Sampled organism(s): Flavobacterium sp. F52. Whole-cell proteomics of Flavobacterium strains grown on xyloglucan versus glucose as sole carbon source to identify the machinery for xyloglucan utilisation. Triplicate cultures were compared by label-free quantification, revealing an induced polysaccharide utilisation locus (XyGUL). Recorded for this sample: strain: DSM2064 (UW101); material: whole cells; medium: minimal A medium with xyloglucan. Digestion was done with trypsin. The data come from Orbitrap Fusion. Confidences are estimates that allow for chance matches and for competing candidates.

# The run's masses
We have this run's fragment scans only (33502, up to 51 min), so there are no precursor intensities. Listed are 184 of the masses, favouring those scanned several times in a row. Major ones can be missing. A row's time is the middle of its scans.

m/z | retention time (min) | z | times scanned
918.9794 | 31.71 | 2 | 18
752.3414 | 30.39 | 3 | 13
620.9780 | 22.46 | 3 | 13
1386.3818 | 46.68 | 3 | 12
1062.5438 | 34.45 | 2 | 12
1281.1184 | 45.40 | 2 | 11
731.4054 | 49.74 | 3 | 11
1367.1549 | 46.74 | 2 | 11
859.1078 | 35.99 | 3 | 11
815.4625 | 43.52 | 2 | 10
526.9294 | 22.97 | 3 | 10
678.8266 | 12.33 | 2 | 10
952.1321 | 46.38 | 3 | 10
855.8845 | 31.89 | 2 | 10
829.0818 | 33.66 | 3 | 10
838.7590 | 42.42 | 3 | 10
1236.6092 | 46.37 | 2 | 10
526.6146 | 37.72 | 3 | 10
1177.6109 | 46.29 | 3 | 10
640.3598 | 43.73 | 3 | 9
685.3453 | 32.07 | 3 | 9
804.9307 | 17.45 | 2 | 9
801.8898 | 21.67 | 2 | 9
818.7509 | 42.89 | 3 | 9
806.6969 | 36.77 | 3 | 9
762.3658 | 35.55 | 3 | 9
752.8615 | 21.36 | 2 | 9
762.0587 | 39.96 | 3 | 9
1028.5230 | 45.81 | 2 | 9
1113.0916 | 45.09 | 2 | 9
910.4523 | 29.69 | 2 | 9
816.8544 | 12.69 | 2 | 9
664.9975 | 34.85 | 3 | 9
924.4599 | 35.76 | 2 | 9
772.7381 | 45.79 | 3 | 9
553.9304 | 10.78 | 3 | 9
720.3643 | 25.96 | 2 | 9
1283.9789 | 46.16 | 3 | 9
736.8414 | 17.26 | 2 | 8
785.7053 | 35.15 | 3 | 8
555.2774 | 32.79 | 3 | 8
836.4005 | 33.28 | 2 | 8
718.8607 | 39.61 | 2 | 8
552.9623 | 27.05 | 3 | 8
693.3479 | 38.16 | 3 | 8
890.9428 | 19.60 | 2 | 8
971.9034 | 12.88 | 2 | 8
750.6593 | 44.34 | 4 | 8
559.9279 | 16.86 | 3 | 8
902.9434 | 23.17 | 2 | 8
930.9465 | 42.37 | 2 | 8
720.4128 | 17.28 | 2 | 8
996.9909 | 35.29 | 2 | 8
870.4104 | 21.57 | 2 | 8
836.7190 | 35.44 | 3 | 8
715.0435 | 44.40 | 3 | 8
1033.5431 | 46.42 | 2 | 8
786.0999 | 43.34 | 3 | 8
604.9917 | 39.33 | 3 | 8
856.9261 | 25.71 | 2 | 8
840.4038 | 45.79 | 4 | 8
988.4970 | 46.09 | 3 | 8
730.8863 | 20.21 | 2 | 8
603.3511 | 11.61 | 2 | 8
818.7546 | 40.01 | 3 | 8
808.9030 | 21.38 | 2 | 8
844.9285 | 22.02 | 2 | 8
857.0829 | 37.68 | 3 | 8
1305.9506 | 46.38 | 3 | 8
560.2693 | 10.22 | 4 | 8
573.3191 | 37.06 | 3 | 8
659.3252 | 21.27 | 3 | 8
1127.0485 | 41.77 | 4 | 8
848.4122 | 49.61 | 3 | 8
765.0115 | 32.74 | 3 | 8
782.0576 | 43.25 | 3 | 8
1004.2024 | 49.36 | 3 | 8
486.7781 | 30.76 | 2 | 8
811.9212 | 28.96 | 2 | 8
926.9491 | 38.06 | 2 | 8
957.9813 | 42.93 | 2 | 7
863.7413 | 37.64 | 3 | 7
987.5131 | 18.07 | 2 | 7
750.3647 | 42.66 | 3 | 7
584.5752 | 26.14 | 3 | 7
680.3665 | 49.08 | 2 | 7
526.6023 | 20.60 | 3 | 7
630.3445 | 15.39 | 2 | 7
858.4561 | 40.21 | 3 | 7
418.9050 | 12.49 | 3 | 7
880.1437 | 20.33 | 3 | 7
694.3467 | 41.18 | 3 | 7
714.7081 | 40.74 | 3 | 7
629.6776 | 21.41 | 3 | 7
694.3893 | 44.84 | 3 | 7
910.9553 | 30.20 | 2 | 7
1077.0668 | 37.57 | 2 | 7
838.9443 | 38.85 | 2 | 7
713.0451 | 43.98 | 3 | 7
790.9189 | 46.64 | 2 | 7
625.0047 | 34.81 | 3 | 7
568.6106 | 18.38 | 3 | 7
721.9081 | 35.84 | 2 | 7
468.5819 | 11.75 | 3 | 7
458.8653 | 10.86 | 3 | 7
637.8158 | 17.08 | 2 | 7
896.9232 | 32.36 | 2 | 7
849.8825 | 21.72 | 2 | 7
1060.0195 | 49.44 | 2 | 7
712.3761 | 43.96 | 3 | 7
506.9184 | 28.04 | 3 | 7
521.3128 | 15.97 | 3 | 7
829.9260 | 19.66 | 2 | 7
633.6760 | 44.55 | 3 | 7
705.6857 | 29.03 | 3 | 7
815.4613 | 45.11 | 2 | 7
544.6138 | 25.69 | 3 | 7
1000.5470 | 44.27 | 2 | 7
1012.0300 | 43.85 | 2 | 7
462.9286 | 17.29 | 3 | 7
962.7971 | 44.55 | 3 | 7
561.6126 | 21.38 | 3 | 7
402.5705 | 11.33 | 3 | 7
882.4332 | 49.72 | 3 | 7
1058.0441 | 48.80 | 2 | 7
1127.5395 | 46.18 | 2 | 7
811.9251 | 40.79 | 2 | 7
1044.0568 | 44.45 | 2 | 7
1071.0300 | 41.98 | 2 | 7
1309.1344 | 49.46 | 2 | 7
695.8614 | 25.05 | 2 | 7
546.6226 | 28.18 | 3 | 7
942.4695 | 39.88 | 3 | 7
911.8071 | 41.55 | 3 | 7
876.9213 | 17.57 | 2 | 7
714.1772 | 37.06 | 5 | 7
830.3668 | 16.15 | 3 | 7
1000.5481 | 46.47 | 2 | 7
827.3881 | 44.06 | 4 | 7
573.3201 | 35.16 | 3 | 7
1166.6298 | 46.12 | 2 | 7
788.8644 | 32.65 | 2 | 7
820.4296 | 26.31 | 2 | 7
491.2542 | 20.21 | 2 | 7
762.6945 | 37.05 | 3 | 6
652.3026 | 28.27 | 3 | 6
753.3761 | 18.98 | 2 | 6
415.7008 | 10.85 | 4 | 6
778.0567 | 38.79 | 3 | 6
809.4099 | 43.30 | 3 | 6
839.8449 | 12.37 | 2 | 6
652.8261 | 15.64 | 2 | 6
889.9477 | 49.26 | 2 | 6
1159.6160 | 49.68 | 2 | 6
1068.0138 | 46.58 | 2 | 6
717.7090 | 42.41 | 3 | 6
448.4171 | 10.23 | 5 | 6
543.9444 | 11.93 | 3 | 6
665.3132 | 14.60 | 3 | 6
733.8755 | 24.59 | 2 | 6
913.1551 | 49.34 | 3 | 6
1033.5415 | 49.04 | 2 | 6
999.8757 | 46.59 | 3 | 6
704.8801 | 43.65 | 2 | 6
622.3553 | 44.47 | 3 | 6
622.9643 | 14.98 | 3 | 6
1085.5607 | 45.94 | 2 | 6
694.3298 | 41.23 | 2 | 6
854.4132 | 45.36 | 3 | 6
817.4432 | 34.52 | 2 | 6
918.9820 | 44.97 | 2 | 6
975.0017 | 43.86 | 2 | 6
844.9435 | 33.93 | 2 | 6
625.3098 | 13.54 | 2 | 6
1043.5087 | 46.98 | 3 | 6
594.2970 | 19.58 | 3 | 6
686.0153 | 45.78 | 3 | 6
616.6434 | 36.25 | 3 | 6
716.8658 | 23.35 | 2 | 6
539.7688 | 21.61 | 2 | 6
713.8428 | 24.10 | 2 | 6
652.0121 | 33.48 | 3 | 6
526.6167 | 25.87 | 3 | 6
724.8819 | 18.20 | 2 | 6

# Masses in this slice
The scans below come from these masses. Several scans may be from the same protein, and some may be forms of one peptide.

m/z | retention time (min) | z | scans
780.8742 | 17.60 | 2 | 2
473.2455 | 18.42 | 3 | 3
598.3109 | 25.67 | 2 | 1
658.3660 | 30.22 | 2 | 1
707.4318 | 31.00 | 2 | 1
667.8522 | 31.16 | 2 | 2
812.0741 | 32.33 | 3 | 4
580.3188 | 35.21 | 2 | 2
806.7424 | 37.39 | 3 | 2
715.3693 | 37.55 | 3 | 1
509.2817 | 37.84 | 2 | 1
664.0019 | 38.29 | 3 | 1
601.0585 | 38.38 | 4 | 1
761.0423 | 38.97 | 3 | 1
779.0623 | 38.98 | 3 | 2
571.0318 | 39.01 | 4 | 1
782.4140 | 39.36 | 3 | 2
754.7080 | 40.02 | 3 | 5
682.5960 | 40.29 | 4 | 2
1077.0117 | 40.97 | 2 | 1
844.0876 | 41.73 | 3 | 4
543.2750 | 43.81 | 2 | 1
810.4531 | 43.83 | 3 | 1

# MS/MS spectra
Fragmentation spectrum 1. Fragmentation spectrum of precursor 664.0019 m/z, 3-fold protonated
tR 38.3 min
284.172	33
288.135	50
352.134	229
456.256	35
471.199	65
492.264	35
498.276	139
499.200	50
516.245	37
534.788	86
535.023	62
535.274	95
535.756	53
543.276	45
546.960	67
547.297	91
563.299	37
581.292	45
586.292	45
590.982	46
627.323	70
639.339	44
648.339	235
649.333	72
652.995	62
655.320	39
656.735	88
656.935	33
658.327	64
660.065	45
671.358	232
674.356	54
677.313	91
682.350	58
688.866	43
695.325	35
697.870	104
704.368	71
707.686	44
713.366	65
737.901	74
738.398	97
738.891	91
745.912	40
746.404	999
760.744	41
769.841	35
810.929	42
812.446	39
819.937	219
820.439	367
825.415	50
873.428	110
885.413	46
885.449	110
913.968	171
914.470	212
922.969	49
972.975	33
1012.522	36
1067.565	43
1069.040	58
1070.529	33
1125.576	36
Peak labels:
284.17: y_2 +HK
456.26: y_4 +TA
704.37: y_6 +TF
534.79: y_9^2 +NHL
1125.58: y_10 +G
563.30: y_10^2
648.34: y_12^2 +GL
697.87: y_13^2 +V
746.40: y_14^2 +P
819.94: y_15^2 +F
546.96: y_15^3
885.45: y_16^2 +M
913.97: y_17^2 +G
352.13: b_3 +YGM
499.20: b_4 +F
695.33: b_6 +PV
586.29: y_5-17
639.34: y_12-18^2
688.87: y_13-18^2
737.90: y_14-17^2
810.93: y_15-18^2
677.31: b_6-18
658.33: prec-17^3
547.30: y_15^3 isotope
738.40: y_14-17^2 isotope
820.44: y_15^2 isotope
914.47: y_17^2 isotope
Match: YGMFPVGLGNHLTFTAHK [secure]

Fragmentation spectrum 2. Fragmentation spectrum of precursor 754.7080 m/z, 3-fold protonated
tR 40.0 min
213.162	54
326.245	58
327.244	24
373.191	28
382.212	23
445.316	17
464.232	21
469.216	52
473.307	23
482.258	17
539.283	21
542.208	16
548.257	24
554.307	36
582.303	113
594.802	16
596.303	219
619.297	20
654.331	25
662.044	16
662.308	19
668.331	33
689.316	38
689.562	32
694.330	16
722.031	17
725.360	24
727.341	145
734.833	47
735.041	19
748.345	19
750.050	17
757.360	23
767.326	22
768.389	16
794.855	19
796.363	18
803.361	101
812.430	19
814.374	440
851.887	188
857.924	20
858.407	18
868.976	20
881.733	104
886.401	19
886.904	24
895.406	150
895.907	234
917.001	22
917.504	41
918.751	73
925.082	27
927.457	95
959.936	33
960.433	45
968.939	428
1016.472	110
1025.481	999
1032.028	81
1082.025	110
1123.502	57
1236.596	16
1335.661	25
Peak labels:
482.26: y_4
539.28: y_5 +G
596.30: y_6 +G
727.34: y_7 +M
814.37: y_8 +S
927.46: y_9 +I
464.23: y_9^2
734.83: y_14^2
803.36: y_15^2 +H
851.89: y_16^2 +P
895.41: y_17^2 +S
968.94: y_18^2 +F
1025.48: y_19^2 +L
1082.03: y_20^2 +I
213.16: b_2 +VI
326.25: b_3 +L
473.31: b_4 +F
1236.60: b_11
1335.66: b_12 +V
668.33: b_12^2
768.39: b_14^2 +IS
796.36: y_8-18
794.86: y_15-17^2
886.40: y_17-18^2
959.94: y_18-18^2
960.43: y_18-17^2
1016.47: y_19-18^2
445.32: a_4
469.22: int FSPH
542.21: int PDDDV
886.90: y_17-18^2 isotope
895.91: y_17^2 isotope
Match: VILFSPHPDDDVISMGGTFSK [secure]

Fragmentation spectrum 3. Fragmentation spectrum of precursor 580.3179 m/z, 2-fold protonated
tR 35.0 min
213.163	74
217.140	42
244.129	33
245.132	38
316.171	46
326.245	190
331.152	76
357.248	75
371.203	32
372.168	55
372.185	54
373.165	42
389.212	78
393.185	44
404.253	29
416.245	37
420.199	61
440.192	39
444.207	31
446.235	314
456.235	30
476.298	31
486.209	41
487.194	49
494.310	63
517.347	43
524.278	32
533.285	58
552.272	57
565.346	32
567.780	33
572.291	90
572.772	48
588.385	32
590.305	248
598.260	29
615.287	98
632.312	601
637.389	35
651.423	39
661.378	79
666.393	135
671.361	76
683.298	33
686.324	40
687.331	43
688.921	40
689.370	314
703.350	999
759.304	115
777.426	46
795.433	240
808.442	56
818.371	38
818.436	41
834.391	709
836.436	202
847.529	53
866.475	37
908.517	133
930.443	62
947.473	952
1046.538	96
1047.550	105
Peak labels:
389.21: y_3 +QNK
446.24: y_4 +G
632.31: y_5 +W
703.35: y_6 +A
834.39: y_7 +M
947.47: y_8 +L
1046.54: y_9 +V
213.16: b_2 +IV
326.25: b_3 +L
244.13: y_2-17
371.20: y_3-18
372.19: y_3-17
615.29: y_5-17
686.32: y_6-17
930.44: y_8-17
245.13: int LM
316.17: int LMA
372.17: int WGQ
486.21: int WGQN
1047.55: y_9 isotope
Match: IVLMAWGQNK [secure]

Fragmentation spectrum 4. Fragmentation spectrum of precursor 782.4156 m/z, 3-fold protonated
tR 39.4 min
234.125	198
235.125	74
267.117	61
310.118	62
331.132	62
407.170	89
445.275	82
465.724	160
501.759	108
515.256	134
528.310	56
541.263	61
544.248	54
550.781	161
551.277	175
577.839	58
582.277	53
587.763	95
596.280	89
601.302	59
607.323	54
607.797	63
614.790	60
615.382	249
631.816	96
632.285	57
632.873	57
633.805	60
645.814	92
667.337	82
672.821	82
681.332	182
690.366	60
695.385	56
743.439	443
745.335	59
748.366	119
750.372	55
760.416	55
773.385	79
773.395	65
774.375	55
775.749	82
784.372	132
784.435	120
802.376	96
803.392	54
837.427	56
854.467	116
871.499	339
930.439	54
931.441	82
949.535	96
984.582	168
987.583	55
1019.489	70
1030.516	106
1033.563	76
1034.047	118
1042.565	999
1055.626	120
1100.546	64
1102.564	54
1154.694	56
Peak labels:
445.28: y_4
615.38: y_6 +GL
743.44: y_7 +Q
871.50: y_8 +Q
984.58: y_9 +I
1055.63: y_10 +A
528.31: y_10^2
1154.69: y_11 +V
1042.57: y_20^2
596.28: b_11^2
645.81: b_12^2 +V
681.33: b_13^2 +A
854.47: y_8-17
1033.56: y_20-18^2
1034.05: y_20-17^2
587.76: b_11-17^2
672.82: b_13-17^2
234.13: a_2
407.17: int PDGH
Match: NFPDGHPQVAQVAIQQGLNLAK [probable]

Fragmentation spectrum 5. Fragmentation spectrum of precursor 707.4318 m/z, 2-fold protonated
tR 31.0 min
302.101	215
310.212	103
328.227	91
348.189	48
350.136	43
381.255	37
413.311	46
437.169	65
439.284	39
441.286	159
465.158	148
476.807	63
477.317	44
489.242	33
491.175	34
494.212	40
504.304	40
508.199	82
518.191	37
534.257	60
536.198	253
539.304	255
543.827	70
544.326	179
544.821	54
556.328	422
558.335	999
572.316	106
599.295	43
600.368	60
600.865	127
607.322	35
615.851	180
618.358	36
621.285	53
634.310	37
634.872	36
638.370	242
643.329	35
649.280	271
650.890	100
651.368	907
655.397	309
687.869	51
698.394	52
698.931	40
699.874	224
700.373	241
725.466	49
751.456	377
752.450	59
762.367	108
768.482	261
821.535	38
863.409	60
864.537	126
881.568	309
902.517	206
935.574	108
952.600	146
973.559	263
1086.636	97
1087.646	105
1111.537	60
Peak labels:
618.36: y_5
902.52: y_8 +GAR
973.56: y_9 +A
1086.64: y_10 +I
543.83: y_10^2
600.37: y_11^2 +I
650.89: y_12^2 +T
328.23: b_3 +ITI
504.30: b_10^2
310.21: b_3-18
698.93: prec-17^2
1087.65: y_10 isotope
Match: ITIIAGARPNFIK [probable]

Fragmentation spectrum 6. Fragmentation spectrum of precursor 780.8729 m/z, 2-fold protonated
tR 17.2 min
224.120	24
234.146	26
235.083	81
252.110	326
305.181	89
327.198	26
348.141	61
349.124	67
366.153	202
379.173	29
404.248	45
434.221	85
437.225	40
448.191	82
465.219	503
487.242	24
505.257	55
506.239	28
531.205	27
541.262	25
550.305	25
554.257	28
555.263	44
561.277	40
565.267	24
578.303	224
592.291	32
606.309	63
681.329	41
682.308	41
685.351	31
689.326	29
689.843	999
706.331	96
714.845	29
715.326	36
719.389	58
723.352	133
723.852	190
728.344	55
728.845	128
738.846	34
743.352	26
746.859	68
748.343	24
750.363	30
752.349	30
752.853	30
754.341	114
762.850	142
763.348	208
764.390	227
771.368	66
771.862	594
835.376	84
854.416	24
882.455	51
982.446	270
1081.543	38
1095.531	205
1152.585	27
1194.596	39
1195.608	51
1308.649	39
Peak labels:
234.15: y_2 +SK
305.18: y_3 +A
434.22: y_4 +E
505.26: y_5 +A
592.29: y_6 +S
706.33: y_7 +N
835.38: y_8 +E
982.45: y_9 +F
1095.53: y_10 +I
1194.60: y_11 +V
1308.65: y_12 +N
723.35: y_13^2 +H
252.11: b_2 +NH
366.15: b_3 +N
465.22: b_4 +V
578.30: b_5 +I
854.42: b_7 +FE
487.24: y_5-18
714.85: y_13-17^2
235.08: b_2-17
348.14: b_3-18
349.12: b_3-17
448.19: b_4-17
561.28: b_5-17
437.23: a_4
550.31: a_5
771.37: prec-18^2
771.86: prec-17^2
723.85: y_13^2 isotope
1195.61: y_11 isotope
Match: NHNVIFENSAEASK at M+1 [probable]

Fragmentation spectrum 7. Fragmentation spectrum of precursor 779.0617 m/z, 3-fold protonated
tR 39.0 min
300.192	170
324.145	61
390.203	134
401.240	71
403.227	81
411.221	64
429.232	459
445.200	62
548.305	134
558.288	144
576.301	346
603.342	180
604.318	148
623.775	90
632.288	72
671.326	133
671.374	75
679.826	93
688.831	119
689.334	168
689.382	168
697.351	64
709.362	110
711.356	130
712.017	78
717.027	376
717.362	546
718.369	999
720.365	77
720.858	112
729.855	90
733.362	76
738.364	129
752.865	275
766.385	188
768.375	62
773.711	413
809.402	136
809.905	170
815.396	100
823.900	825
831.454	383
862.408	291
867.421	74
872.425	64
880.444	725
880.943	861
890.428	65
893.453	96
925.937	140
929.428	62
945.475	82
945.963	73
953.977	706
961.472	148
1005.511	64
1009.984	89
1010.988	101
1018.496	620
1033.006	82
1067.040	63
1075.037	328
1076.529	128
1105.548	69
Peak labels:
403.23: y_3 +EVR
603.34: y_5 +SL
718.37: y_6 +D
831.45: y_7 +I
709.36: y_12^2
766.39: y_13^2 +N
823.90: y_14^2 +N[+0.9840]
880.44: y_15^2 +L
953.98: y_16^2 +F
1018.50: y_17^2 +E
1075.04: y_18^2 +I
717.03: y_18^3
300.19: b_3 +SVI
429.23: b_4 +E
576.30: b_5 +F
689.38: b_6 +L
688.83: b_12^2
752.87: b_13^2 +Q
809.40: b_14^2 +I
815.40: y_14-17^2
945.48: y_16-17^2
1009.98: y_17-17^2
411.22: b_4-18
558.29: b_5-18
671.37: b_6-18
679.83: b_12-18^2
401.24: a_4
548.31: a_5
390.20: int IEF
445.20: int N[+0.9840]NKS
689.33: b_12^2 isotope
717.36: y_18^3 isotope
809.91: b_14^2 isotope
880.94: y_15^2 isotope
Match: SVIEFLN[+0.9840]NKSENQIDSLEVR [probable]; or SVIEFLNN[+0.9840]KSENQIDSLEVR [outside chance]

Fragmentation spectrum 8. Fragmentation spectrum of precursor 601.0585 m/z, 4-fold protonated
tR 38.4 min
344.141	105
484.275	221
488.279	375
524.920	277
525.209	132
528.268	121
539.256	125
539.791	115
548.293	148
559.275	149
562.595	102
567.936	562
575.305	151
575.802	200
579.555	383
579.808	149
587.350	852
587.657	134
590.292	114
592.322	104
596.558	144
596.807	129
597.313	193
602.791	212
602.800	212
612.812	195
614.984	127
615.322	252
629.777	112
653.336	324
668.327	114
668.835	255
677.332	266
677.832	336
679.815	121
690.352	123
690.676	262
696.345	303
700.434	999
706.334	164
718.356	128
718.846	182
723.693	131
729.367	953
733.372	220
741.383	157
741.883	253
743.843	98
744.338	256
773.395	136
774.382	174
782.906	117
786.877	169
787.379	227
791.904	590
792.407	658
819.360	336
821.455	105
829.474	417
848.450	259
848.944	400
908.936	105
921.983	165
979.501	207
Peak labels:
488.28: y_4
587.35: y_5 +V
700.43: y_6 +I
829.47: y_7 +E
548.29: y_9^2 +EH
612.81: y_10^2 +E
677.33: y_11^2 +E
741.38: y_12^2 +K
791.90: y_13^2 +T
528.27: y_13^3
848.45: y_14^2 +L
921.98: y_15^2 +F
614.98: y_15^3
979.50: y_16^2 +D
653.34: y_16^3
696.35: y_17^3 +E
729.37: y_18^3 +V
559.28: b_5
706.33: b_6 +F
718.36: b_12^2
786.88: b_13^2 +H
524.92: b_13^3
567.94: b_14^3 +E
668.33: y_11-18^2
782.91: y_13-18^2
596.56: prec-18^4
596.81: prec-17^4
344.14: int VED
615.32: y_15^3 isotope
677.83: y_11^2 isotope
741.88: y_12^2 isotope
787.38: b_13^2 isotope
792.41: y_13^2 isotope
848.94: y_14^2 isotope
Match: SKVEDFLTKEEEHEIVEAIR [secure]

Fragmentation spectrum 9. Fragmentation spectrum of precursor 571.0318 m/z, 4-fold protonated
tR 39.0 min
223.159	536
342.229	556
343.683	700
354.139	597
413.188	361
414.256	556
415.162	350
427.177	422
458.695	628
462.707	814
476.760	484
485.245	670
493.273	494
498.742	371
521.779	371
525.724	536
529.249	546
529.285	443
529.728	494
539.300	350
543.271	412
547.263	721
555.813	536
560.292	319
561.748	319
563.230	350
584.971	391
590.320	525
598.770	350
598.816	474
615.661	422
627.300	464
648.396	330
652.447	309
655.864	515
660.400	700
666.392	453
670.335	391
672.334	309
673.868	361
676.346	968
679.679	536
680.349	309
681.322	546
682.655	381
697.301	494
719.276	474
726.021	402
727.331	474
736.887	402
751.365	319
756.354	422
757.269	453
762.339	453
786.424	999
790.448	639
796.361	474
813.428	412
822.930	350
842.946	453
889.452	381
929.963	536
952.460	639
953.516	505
Peak labels:
660.40: y_6
476.76: y_8^2 +YE
598.82: y_10^2 +PF
842.95: y_14^2
679.68: y_17^3 +NTH
Match: DENTHFLDLPFYETGQVKK [probable]

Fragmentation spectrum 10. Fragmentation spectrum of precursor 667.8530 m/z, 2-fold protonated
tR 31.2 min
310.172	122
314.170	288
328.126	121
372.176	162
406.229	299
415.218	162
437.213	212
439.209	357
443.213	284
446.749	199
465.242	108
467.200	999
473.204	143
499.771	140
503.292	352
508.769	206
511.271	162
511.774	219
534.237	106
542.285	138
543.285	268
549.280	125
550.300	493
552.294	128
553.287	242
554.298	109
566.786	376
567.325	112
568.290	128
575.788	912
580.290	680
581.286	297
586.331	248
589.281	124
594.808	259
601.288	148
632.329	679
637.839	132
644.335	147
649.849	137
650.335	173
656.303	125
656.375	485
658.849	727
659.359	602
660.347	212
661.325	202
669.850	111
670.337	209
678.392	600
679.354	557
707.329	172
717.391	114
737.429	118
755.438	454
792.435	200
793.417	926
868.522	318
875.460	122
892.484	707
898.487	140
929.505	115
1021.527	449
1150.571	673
Peak labels:
437.21: y_3 +FDR
550.30: y_4 +I
678.39: y_5 +K
793.42: y_6 +D
892.48: y_7 +V
446.75: y_7^2
1021.53: y_8 +E
511.27: y_8^2
1150.57: y_9 +E
575.79: y_9^2
632.33: y_10^2 +I
314.17: b_3 +AIE
443.21: b_4 +E
542.29: b_5 +V
898.49: b_8 +DKI
875.46: y_7-17
566.79: y_9-18^2
415.22: a_4
658.85: prec-18^2
372.18: int IEE
Match: AIEEVDKIFDR [secure]

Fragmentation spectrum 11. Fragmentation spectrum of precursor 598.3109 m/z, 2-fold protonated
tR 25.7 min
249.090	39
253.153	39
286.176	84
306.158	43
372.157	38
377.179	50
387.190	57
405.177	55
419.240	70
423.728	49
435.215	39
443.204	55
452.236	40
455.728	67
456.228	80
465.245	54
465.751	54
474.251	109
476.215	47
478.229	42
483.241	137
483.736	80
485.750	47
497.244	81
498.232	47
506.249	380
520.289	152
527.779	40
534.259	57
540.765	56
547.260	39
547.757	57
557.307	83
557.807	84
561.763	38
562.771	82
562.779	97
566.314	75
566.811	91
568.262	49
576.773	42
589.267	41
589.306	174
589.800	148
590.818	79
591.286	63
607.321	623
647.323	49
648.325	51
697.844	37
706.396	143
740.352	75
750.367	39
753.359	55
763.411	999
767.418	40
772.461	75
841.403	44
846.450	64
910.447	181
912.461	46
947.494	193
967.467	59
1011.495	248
Peak labels:
306.16: y_2 +MR
419.24: y_3 +I
520.29: y_4 +T
607.32: y_5 +S
706.40: y_6 +V
763.41: y_7 +G
910.45: y_8 +M[+15.9949]
455.73: y_8^2
1011.50: y_9 +T
506.25: y_9^2
286.18: b_3 +AIT
589.31: b_6 +M[+15.9949]GV
846.45: y_8-64
423.73: y_8-64^2
947.49: y_9-64
474.25: y_9-64^2
497.24: y_9-18^2
566.31: prec-64^2
589.80: prec-17^2
249.09: int TM[+15.9949]
405.18: int TM[+15.9949]GV
566.81: prec-64^2 isotope
Match: AITM[+15.9949]GVSTIMR [secure]

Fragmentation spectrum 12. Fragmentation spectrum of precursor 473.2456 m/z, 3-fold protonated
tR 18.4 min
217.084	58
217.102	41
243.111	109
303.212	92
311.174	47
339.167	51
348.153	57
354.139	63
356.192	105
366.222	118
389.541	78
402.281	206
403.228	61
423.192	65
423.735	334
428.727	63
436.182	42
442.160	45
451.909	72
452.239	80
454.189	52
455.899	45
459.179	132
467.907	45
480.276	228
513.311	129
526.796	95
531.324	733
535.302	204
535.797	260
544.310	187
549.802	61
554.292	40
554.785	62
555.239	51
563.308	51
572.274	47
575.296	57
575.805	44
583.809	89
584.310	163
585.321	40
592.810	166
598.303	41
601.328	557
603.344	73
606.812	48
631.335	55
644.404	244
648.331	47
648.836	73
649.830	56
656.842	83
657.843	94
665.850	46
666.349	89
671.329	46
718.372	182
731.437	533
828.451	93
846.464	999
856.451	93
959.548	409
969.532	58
Peak labels:
303.21: y_2 +RK
402.28: y_3 +V
531.32: y_4 +E
644.40: y_5 +L
731.44: y_6 +S
366.22: y_6^2
846.46: y_7 +D
423.74: y_7^2
959.55: y_8 +I
480.28: y_8^2
544.31: y_9^2 +Q
601.33: y_10^2 +N
665.85: y_11^2 +E
217.08: b_2 +SE
459.18: b_4 +NQ
513.31: y_4-18
828.45: y_7-18
535.30: y_9-18^2
535.80: y_9-17^2
592.81: y_10-17^2
656.84: y_11-18^2
442.16: b_4-17
555.24: b_5-17
356.19: int NQI
Match: SENQIDSLEVRK [secure]

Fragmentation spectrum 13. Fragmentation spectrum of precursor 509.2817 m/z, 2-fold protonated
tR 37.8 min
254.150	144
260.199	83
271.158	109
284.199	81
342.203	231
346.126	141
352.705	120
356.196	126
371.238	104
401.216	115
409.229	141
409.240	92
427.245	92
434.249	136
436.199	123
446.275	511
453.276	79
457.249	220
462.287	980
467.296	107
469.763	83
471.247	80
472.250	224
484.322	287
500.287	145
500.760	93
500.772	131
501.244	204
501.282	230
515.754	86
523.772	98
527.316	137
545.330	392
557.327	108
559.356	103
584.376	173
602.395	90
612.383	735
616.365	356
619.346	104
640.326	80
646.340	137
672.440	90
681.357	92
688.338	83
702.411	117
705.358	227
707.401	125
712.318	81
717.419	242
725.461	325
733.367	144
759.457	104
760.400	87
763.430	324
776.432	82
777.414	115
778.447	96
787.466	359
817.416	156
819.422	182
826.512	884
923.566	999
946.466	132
Peak labels:
260.20: y_2 +LK
446.28: y_3 +W
559.36: y_4 +I
672.44: y_5 +L
787.47: y_6 +D
346.13: b_3 +TED
500.77: prec-17^2
Match: TEDLIWLK [probable]

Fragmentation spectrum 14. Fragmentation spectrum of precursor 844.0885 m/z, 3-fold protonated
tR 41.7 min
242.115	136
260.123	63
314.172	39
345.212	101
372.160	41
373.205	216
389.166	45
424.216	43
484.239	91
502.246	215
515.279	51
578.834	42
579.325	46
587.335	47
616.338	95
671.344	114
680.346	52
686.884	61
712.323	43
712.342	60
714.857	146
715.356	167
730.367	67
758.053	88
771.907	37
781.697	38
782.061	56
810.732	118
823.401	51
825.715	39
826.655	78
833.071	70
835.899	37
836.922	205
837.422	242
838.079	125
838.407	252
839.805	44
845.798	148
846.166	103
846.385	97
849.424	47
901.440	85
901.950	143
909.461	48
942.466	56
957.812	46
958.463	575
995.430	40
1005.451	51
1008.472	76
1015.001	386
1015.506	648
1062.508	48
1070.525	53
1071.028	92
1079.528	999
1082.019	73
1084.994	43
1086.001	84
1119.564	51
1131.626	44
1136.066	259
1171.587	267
Peak labels:
579.33: y_4
671.34: y_10^2
714.86: y_11^2 +S
836.92: y_13^2 +ML
901.44: y_14^2 +E
958.46: y_15^2 +N
1015.00: y_16^2 +L
1079.53: y_17^2 +E
1136.07: y_18^2 +I
1171.59: y_19^2 +A
260.12: b_3 +TSA
373.21: b_4 +I
502.25: b_5 +E
1070.53: y_17-18^2
242.12: b_3-18
484.24: b_5-18
712.34: b_7-17
345.21: a_4
838.08: prec-18^3
838.41: prec-17^3
314.17: int AIE
715.36: y_11^2 isotope
837.42: y_13^2 isotope
901.95: y_14^2 isotope
1015.51: y_16^2 isotope
1071.03: y_17-18^2 isotope
Match: TSAIELNEMLSQTFKEEQIYR [secure]

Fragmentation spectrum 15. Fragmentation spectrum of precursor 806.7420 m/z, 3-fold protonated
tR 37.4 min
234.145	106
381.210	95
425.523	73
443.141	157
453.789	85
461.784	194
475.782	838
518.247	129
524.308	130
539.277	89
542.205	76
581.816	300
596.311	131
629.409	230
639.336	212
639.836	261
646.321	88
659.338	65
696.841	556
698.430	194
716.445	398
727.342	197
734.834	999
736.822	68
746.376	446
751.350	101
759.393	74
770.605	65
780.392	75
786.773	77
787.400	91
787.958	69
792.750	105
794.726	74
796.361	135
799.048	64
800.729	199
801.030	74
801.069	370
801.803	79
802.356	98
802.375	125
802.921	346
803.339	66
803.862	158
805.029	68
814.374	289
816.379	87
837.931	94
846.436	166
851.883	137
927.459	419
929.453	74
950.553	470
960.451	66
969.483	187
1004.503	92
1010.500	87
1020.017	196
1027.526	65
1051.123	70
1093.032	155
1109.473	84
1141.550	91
Relative to scan 2, this peptide measures about 156.10 Da heavier. The peaks in common include scan 2's y_5, y_6, y_7, y_8, y_9, y_14^2 and y_16^2. Moved by the same mass, divided by the ion's charge: that scan's b_4 to 629.41 (b_5 here), b_12^2 to 746.38 (b_13^2 here), b_14^2 to 846.44 (b_15^2 here).
Peak labels:
234.15: y_2 +SK
381.21: y_3 +F
539.28: y_5 +GT
596.31: y_6 +G
727.34: y_7 +M
814.37: y_8 +S
927.46: y_9 +I
1141.55: y_11 +DV
734.83: y_14^2 +PDD
851.88: y_16^2 +PH
629.41: b_5
716.45: b_6 +S
950.55: b_8 +PH
475.78: b_8^2
524.31: b_9^2 +P
581.82: b_10^2 +D
639.34: b_11^2 +D
696.84: b_12^2 +D
746.38: b_13^2 +V
802.92: b_14^2 +I
846.44: b_15^2 +S
1093.03: b_20^2
796.36: y_8-18
698.43: b_6-18
837.93: b_15-17^2
960.45: b_18-17^2
1010.50: b_19-18^2
800.73: prec-18^3
801.07: prec-17^3
443.14: int PDDD
542.21: int PDDDV
639.84: b_11^2 isotope
Match: RVILFSPHPDDDVISMGGTFSK [secure]

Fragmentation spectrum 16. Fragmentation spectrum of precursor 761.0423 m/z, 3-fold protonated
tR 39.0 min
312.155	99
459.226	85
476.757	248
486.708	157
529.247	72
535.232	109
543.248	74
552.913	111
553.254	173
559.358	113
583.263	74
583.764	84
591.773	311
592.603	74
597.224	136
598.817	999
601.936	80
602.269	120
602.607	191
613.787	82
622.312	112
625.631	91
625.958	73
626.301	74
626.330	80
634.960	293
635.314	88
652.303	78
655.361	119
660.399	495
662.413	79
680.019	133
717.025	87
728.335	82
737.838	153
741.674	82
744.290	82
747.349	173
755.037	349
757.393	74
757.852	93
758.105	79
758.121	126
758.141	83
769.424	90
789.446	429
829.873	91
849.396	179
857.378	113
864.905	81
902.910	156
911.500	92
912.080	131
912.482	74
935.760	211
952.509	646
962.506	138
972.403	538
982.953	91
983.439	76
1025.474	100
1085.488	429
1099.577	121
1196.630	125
The same neutral mass as scan 9, at another charge and at about the same time. Shared peaks include scan 9's y_6, y_8^2 and y_10^2.
Peak labels:
559.36: y_5
660.40: y_6 +T
789.45: y_7 +E
952.51: y_8 +Y
476.76: y_8^2
1099.58: y_9 +F
1196.63: y_10 +P
598.82: y_10^2
655.36: y_11^2 +L
597.22: b_5
744.29: b_6 +F
857.38: b_7 +L
972.40: b_8 +D
486.71: b_8^2
1085.49: b_9 +L
543.25: b_9^2
591.77: b_10^2 +P
583.26: b_10-17^2
737.84: b_12-18^2
755.04: prec-18^3
583.76: b_10-17^2 isotope
Match: DENTHFLDLPFYETGQVKK [secure]

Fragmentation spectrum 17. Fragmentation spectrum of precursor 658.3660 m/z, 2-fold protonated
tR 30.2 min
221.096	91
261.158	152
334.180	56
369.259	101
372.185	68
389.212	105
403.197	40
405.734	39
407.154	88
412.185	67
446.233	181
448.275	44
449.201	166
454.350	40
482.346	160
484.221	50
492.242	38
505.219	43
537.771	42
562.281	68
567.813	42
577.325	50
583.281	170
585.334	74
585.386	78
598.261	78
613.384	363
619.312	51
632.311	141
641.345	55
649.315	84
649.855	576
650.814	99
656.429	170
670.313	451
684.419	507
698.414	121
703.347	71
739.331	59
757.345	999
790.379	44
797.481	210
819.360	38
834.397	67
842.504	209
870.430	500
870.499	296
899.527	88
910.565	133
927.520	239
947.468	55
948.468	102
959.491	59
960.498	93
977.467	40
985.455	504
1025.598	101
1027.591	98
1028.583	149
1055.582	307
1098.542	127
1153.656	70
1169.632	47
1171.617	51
Against scan 3, this peptide measures about 156.10 Da heavier. Recurring here: scan 3's y_3, y_4, y_5, y_6, y_7 and y_8. Moved by the same mass: scan 3's b_2 to 369.26 (b_3 here), b_3 to 482.35 (b_4 here).
Peak labels:
261.16: y_2 +NK
389.21: y_3 +Q
446.23: y_4 +G
632.31: y_5 +W
703.35: y_6 +A
834.40: y_7 +M
947.47: y_8 +L
369.26: b_3 +RIV
482.35: b_4 +L
613.38: b_5 +M
684.42: b_6 +A
870.50: b_7 +W
927.52: b_8 +G
1055.58: b_9 +Q
1169.63: b_10 +N
372.19: y_3-17
454.35: a_4
585.39: a_5
656.43: a_6
842.50: a_7
899.53: a_8
649.86: prec-17^2
Match: RIVLMAWGQNK [secure]
Further peaks fit a co-eluting peptide: YGADIVIHSLTK [z=2] - b_4 407.15, y_4 448.28, y_5 585.33, y_6 698.41, y_7 797.48, y_8 910.57, y_9 1025.60, y_11 1153.66

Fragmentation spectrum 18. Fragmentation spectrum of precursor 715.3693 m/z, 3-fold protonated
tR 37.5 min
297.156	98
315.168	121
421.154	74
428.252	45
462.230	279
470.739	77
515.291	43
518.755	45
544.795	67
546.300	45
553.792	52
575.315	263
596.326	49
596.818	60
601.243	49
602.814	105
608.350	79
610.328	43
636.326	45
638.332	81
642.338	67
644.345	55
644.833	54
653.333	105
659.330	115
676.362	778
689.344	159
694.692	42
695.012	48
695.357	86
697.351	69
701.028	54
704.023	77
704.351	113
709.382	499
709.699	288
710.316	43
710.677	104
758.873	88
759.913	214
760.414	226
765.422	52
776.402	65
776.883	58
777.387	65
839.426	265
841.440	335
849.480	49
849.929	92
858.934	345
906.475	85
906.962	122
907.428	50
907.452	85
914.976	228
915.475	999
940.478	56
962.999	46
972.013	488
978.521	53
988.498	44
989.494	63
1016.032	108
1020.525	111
Peak labels:
462.23: y_4
575.32: y_5 +I
676.36: y_6 +T
839.43: y_7 +Y
940.48: y_8 +T
470.74: y_8^2
758.87: y_13^2
858.93: y_15^2 +SL
915.48: y_16^2 +L
972.01: y_17^2 +I
315.17: b_3 +NSI
428.25: b_4 +L
515.29: b_5 +S
765.42: b_7 +LH
602.81: b_11^2
653.33: b_12^2 +T
659.33: y_6-17
518.76: y_9-18^2
849.93: y_15-18^2
906.48: y_16-18^2
906.96: y_16-17^2
963.00: y_17-18^2
297.16: b_3-18
644.35: b_12-18^2
644.83: b_12-17^2
776.40: b_14-18^2
776.88: b_14-17^2
709.70: prec-17^3
777.39: b_14-17^2 isotope
Match: NSILSLHPDINTYTISEAR [secure]

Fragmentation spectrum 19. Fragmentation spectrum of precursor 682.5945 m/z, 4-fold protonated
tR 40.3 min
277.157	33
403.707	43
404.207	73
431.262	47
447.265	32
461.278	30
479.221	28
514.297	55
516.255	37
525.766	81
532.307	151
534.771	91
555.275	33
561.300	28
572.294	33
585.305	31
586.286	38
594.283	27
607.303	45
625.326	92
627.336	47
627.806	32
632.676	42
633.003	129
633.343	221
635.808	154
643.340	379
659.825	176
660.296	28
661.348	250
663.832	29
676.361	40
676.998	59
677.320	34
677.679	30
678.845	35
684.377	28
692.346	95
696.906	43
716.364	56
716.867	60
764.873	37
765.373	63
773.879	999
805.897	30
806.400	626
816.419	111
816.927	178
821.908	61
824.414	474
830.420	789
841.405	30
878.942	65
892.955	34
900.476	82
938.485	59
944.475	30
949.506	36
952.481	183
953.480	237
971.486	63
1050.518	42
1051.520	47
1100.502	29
Peak labels:
431.26: y_4
532.31: y_5 +T
661.35: y_6 +E
824.41: y_7 +Y
971.49: y_8 +F
534.77: y_9^2 +P
277.16: b_2 +YI
447.27: b_4 +GL
586.29: b_10^2
659.83: b_11^2 +F
716.36: b_12^2 +L
773.88: b_13^2 +D
516.26: b_13^3
830.42: b_14^2 +L
878.94: b_15^2 +P
952.48: b_16^2 +F
514.30: y_5-18
643.34: y_6-18
806.40: y_7-18
403.71: y_7-18^2
953.48: y_8-18
1050.52: y_9-18
1051.52: y_9-17
525.77: y_9-18^2
764.87: b_13-18^2
765.37: b_13-17^2
821.91: b_14-17^2
716.87: b_12^2 isotope
Match: YIGLKDENTHFLDLPFYETGQVK [secure]

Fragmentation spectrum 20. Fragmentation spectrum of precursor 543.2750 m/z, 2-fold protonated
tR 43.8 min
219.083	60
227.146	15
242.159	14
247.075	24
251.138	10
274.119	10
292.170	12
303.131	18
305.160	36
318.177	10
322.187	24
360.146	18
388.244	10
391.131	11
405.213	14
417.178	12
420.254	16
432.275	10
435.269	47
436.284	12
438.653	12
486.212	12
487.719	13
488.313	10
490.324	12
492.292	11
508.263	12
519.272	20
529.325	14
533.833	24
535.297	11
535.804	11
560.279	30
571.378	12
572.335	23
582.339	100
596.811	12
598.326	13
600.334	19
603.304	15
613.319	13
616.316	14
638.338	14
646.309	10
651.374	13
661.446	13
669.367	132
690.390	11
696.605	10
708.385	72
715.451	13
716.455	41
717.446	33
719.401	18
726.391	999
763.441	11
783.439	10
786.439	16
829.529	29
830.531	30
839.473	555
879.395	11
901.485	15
Peak labels:
322.19: y_2 +FR
435.27: y_3 +L
582.34: y_4 +F
669.37: y_5 +S
726.39: y_6 +G
839.47: y_7 +L
247.08: b_2 +DM
417.18: b_4 +LG
305.16: y_2-17
708.39: y_6-18
219.08: a_2
405.21: int LGSF
Match: DMLGSFLFR [secure]

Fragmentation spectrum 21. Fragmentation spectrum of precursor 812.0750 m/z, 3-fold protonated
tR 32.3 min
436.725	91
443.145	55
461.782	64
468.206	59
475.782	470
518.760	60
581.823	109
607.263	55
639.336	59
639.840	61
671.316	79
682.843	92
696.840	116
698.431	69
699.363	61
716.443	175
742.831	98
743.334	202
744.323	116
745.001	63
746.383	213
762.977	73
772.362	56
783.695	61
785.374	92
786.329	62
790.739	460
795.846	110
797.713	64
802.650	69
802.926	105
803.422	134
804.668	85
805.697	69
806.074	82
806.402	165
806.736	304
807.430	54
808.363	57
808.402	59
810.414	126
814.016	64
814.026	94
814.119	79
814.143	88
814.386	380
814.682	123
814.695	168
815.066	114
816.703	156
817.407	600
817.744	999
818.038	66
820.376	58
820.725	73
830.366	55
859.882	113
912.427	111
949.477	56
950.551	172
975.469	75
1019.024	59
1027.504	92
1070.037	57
Compared with scan 15, this peptide measures about 16.00 Da heavier. The peaks in common include scan 15's b_6, b_8, b_8^2, b_10^2, b_11^2, b_12^2, b_13^2 and b_14^2. Shifted by that mass, divided by the ion's charge: scan 15's y_7 to 743.33, y_8 to 830.37, y_14^2 to 742.83, y_16^2 to 859.88.
Peak labels:
743.33: y_7
830.37: y_8 +S
742.83: y_14^2
859.88: y_16^2 +PH
716.44: b_6
950.55: b_8 +PH
475.78: b_8^2
581.82: b_10^2 +PD
639.34: b_11^2 +D
696.84: b_12^2 +D
746.38: b_13^2 +V
802.93: b_14^2 +I
1027.50: b_19^2
698.43: b_6-18
790.74: prec-64^3
806.07: prec-18^3
806.40: prec-17^3
639.84: b_11^2 isotope
803.42: b_14^2 isotope
806.74: prec-17^3 isotope
Match: RVILFSPHPDDDVISM[+15.9949]GGTFSK [probable]

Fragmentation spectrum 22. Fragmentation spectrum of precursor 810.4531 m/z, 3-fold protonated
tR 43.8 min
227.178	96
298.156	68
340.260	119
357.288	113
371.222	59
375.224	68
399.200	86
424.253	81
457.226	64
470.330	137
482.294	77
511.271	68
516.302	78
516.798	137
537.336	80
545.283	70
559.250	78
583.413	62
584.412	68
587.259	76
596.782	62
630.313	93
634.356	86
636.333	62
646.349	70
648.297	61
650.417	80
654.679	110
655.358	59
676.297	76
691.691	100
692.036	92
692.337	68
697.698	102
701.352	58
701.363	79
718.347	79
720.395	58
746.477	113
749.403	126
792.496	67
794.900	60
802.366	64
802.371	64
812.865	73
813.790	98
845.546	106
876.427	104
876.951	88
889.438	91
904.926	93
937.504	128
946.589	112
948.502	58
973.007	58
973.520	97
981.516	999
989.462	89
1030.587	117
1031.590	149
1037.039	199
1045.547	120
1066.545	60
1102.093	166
Peak labels:
375.22: y_3 +DIK
937.50: y_8
1066.55: y_9 +E
981.52: y_17^2
1045.55: y_18^2 +Q
1102.09: y_19^2 +L
227.18: b_2 +LL
340.26: b_3 +L
792.50: b_7
648.30: y_11-17^2
973.01: y_17-17^2
1037.04: y_18-17^2
424.25: int PINV
537.34: int PINVL
Match: LLLQPINVLLMDEPTNHLDIK [probable]

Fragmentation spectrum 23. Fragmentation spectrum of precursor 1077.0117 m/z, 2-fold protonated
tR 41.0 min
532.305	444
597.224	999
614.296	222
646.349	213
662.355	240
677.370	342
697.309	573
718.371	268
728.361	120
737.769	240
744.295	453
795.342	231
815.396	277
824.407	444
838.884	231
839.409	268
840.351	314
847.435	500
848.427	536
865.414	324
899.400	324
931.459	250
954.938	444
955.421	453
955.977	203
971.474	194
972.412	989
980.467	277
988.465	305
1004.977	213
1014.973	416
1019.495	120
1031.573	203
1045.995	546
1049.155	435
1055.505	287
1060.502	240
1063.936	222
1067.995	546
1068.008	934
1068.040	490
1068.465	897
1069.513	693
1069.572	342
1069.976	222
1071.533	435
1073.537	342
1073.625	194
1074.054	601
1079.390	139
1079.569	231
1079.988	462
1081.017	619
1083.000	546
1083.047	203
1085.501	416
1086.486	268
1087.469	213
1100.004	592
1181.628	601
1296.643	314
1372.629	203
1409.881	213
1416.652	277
Compared with scan 16, the neutral mass is about 128.10 Da lighter. Shared peaks include that scan's b_5, b_6, b_8 and b_9. Moved by the same mass: that scan's y_6 to 532.31 (y_5 here), y_8 to 824.41 (y_7 here), y_9 to 971.47 (y_8 here).
Peak labels:
532.31: y_5
824.41: y_7 +YE
971.47: y_8 +F
1181.63: y_10 +LP
1296.64: y_11 +D
847.44: y_14^2 +HFL
1019.50: y_17^2 +ENT
597.22: b_5
744.30: b_6 +F
972.41: b_8 +LD
1085.50: b_9 +L
840.35: b_7-17
1068.47: b_9-17
1068.01: prec-18^2
Match: DENTHFLDLPFYETGQVK [secure]

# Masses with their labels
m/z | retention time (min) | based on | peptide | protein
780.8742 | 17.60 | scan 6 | NHNVIFENSAEASK at M+1 | -
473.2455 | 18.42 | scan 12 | SENQIDSLEVRK | nagB
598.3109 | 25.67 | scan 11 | AITM[+15.9949]GVSTIMR | nagB
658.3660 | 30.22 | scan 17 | RIVLMAWGQNK | nagB
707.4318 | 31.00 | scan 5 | ITIIAGARPNFIK | -
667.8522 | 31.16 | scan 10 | AIEEVDKIFDR | -
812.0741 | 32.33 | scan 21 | RVILFSPHPDDDVISM[+15.9949]GGTFSK | nagB
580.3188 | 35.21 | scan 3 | IVLMAWGQNK | nagB
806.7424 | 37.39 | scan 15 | RVILFSPHPDDDVISMGGTFSK | nagB
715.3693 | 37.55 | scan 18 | NSILSLHPDINTYTISEAR | -
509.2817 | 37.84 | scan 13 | TEDLIWLK | phzF
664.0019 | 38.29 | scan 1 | YGMFPVGLGNHLTFTAHK | -
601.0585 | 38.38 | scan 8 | SKVEDFLTKEEEHEIVEAIR | -
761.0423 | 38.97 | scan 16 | DENTHFLDLPFYETGQVKK | nagB
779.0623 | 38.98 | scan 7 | SVIEFLN[+0.9840]NKSENQIDSLEVR (site uncertain) | nagB
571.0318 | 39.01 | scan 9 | DENTHFLDLPFYETGQVKK | nagB
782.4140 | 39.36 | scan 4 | NFPDGHPQVAQVAIQQGLNLAK | NADH:ubiquinone reductase (non-electrogenic) (A0ABY0LNC9)
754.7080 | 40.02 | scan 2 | VILFSPHPDDDVISMGGTFSK | nagB
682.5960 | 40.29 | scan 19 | YIGLKDENTHFLDLPFYETGQVK | nagB
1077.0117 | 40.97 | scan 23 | DENTHFLDLPFYETGQVK | nagB
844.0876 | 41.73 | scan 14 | TSAIELNEMLSQTFKEEQIYR | -
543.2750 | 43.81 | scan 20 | DMLGSFLFR | Probable ATP-binding protein YbiT (A0AAC9CY64)
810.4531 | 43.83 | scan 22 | LLLQPINVLLMDEPTNHLDIK | Probable ATP-binding protein YbiT (A0AAC9CY64)

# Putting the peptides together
- Scans 2, 3, 7, 9, 11, 12, 15, 16, 17, 19, 21 and 23: 10 peptides of Glucosamine-6-phosphate deaminase (nagB, A0ABY0LSH6, Flavobacterium anhuiense). These scans cover residues 211-221, 224-234, 370-391, 438-458 and 474-497 of its 645 residues.
- Scans 20 and 22: 2 peptides of Probable ATP-binding protein YbiT (yheS_1, A0AAC9CY64, Flavobacterium anhuiense). These scans cover residues 426-434 and 458-478 of its 640 residues.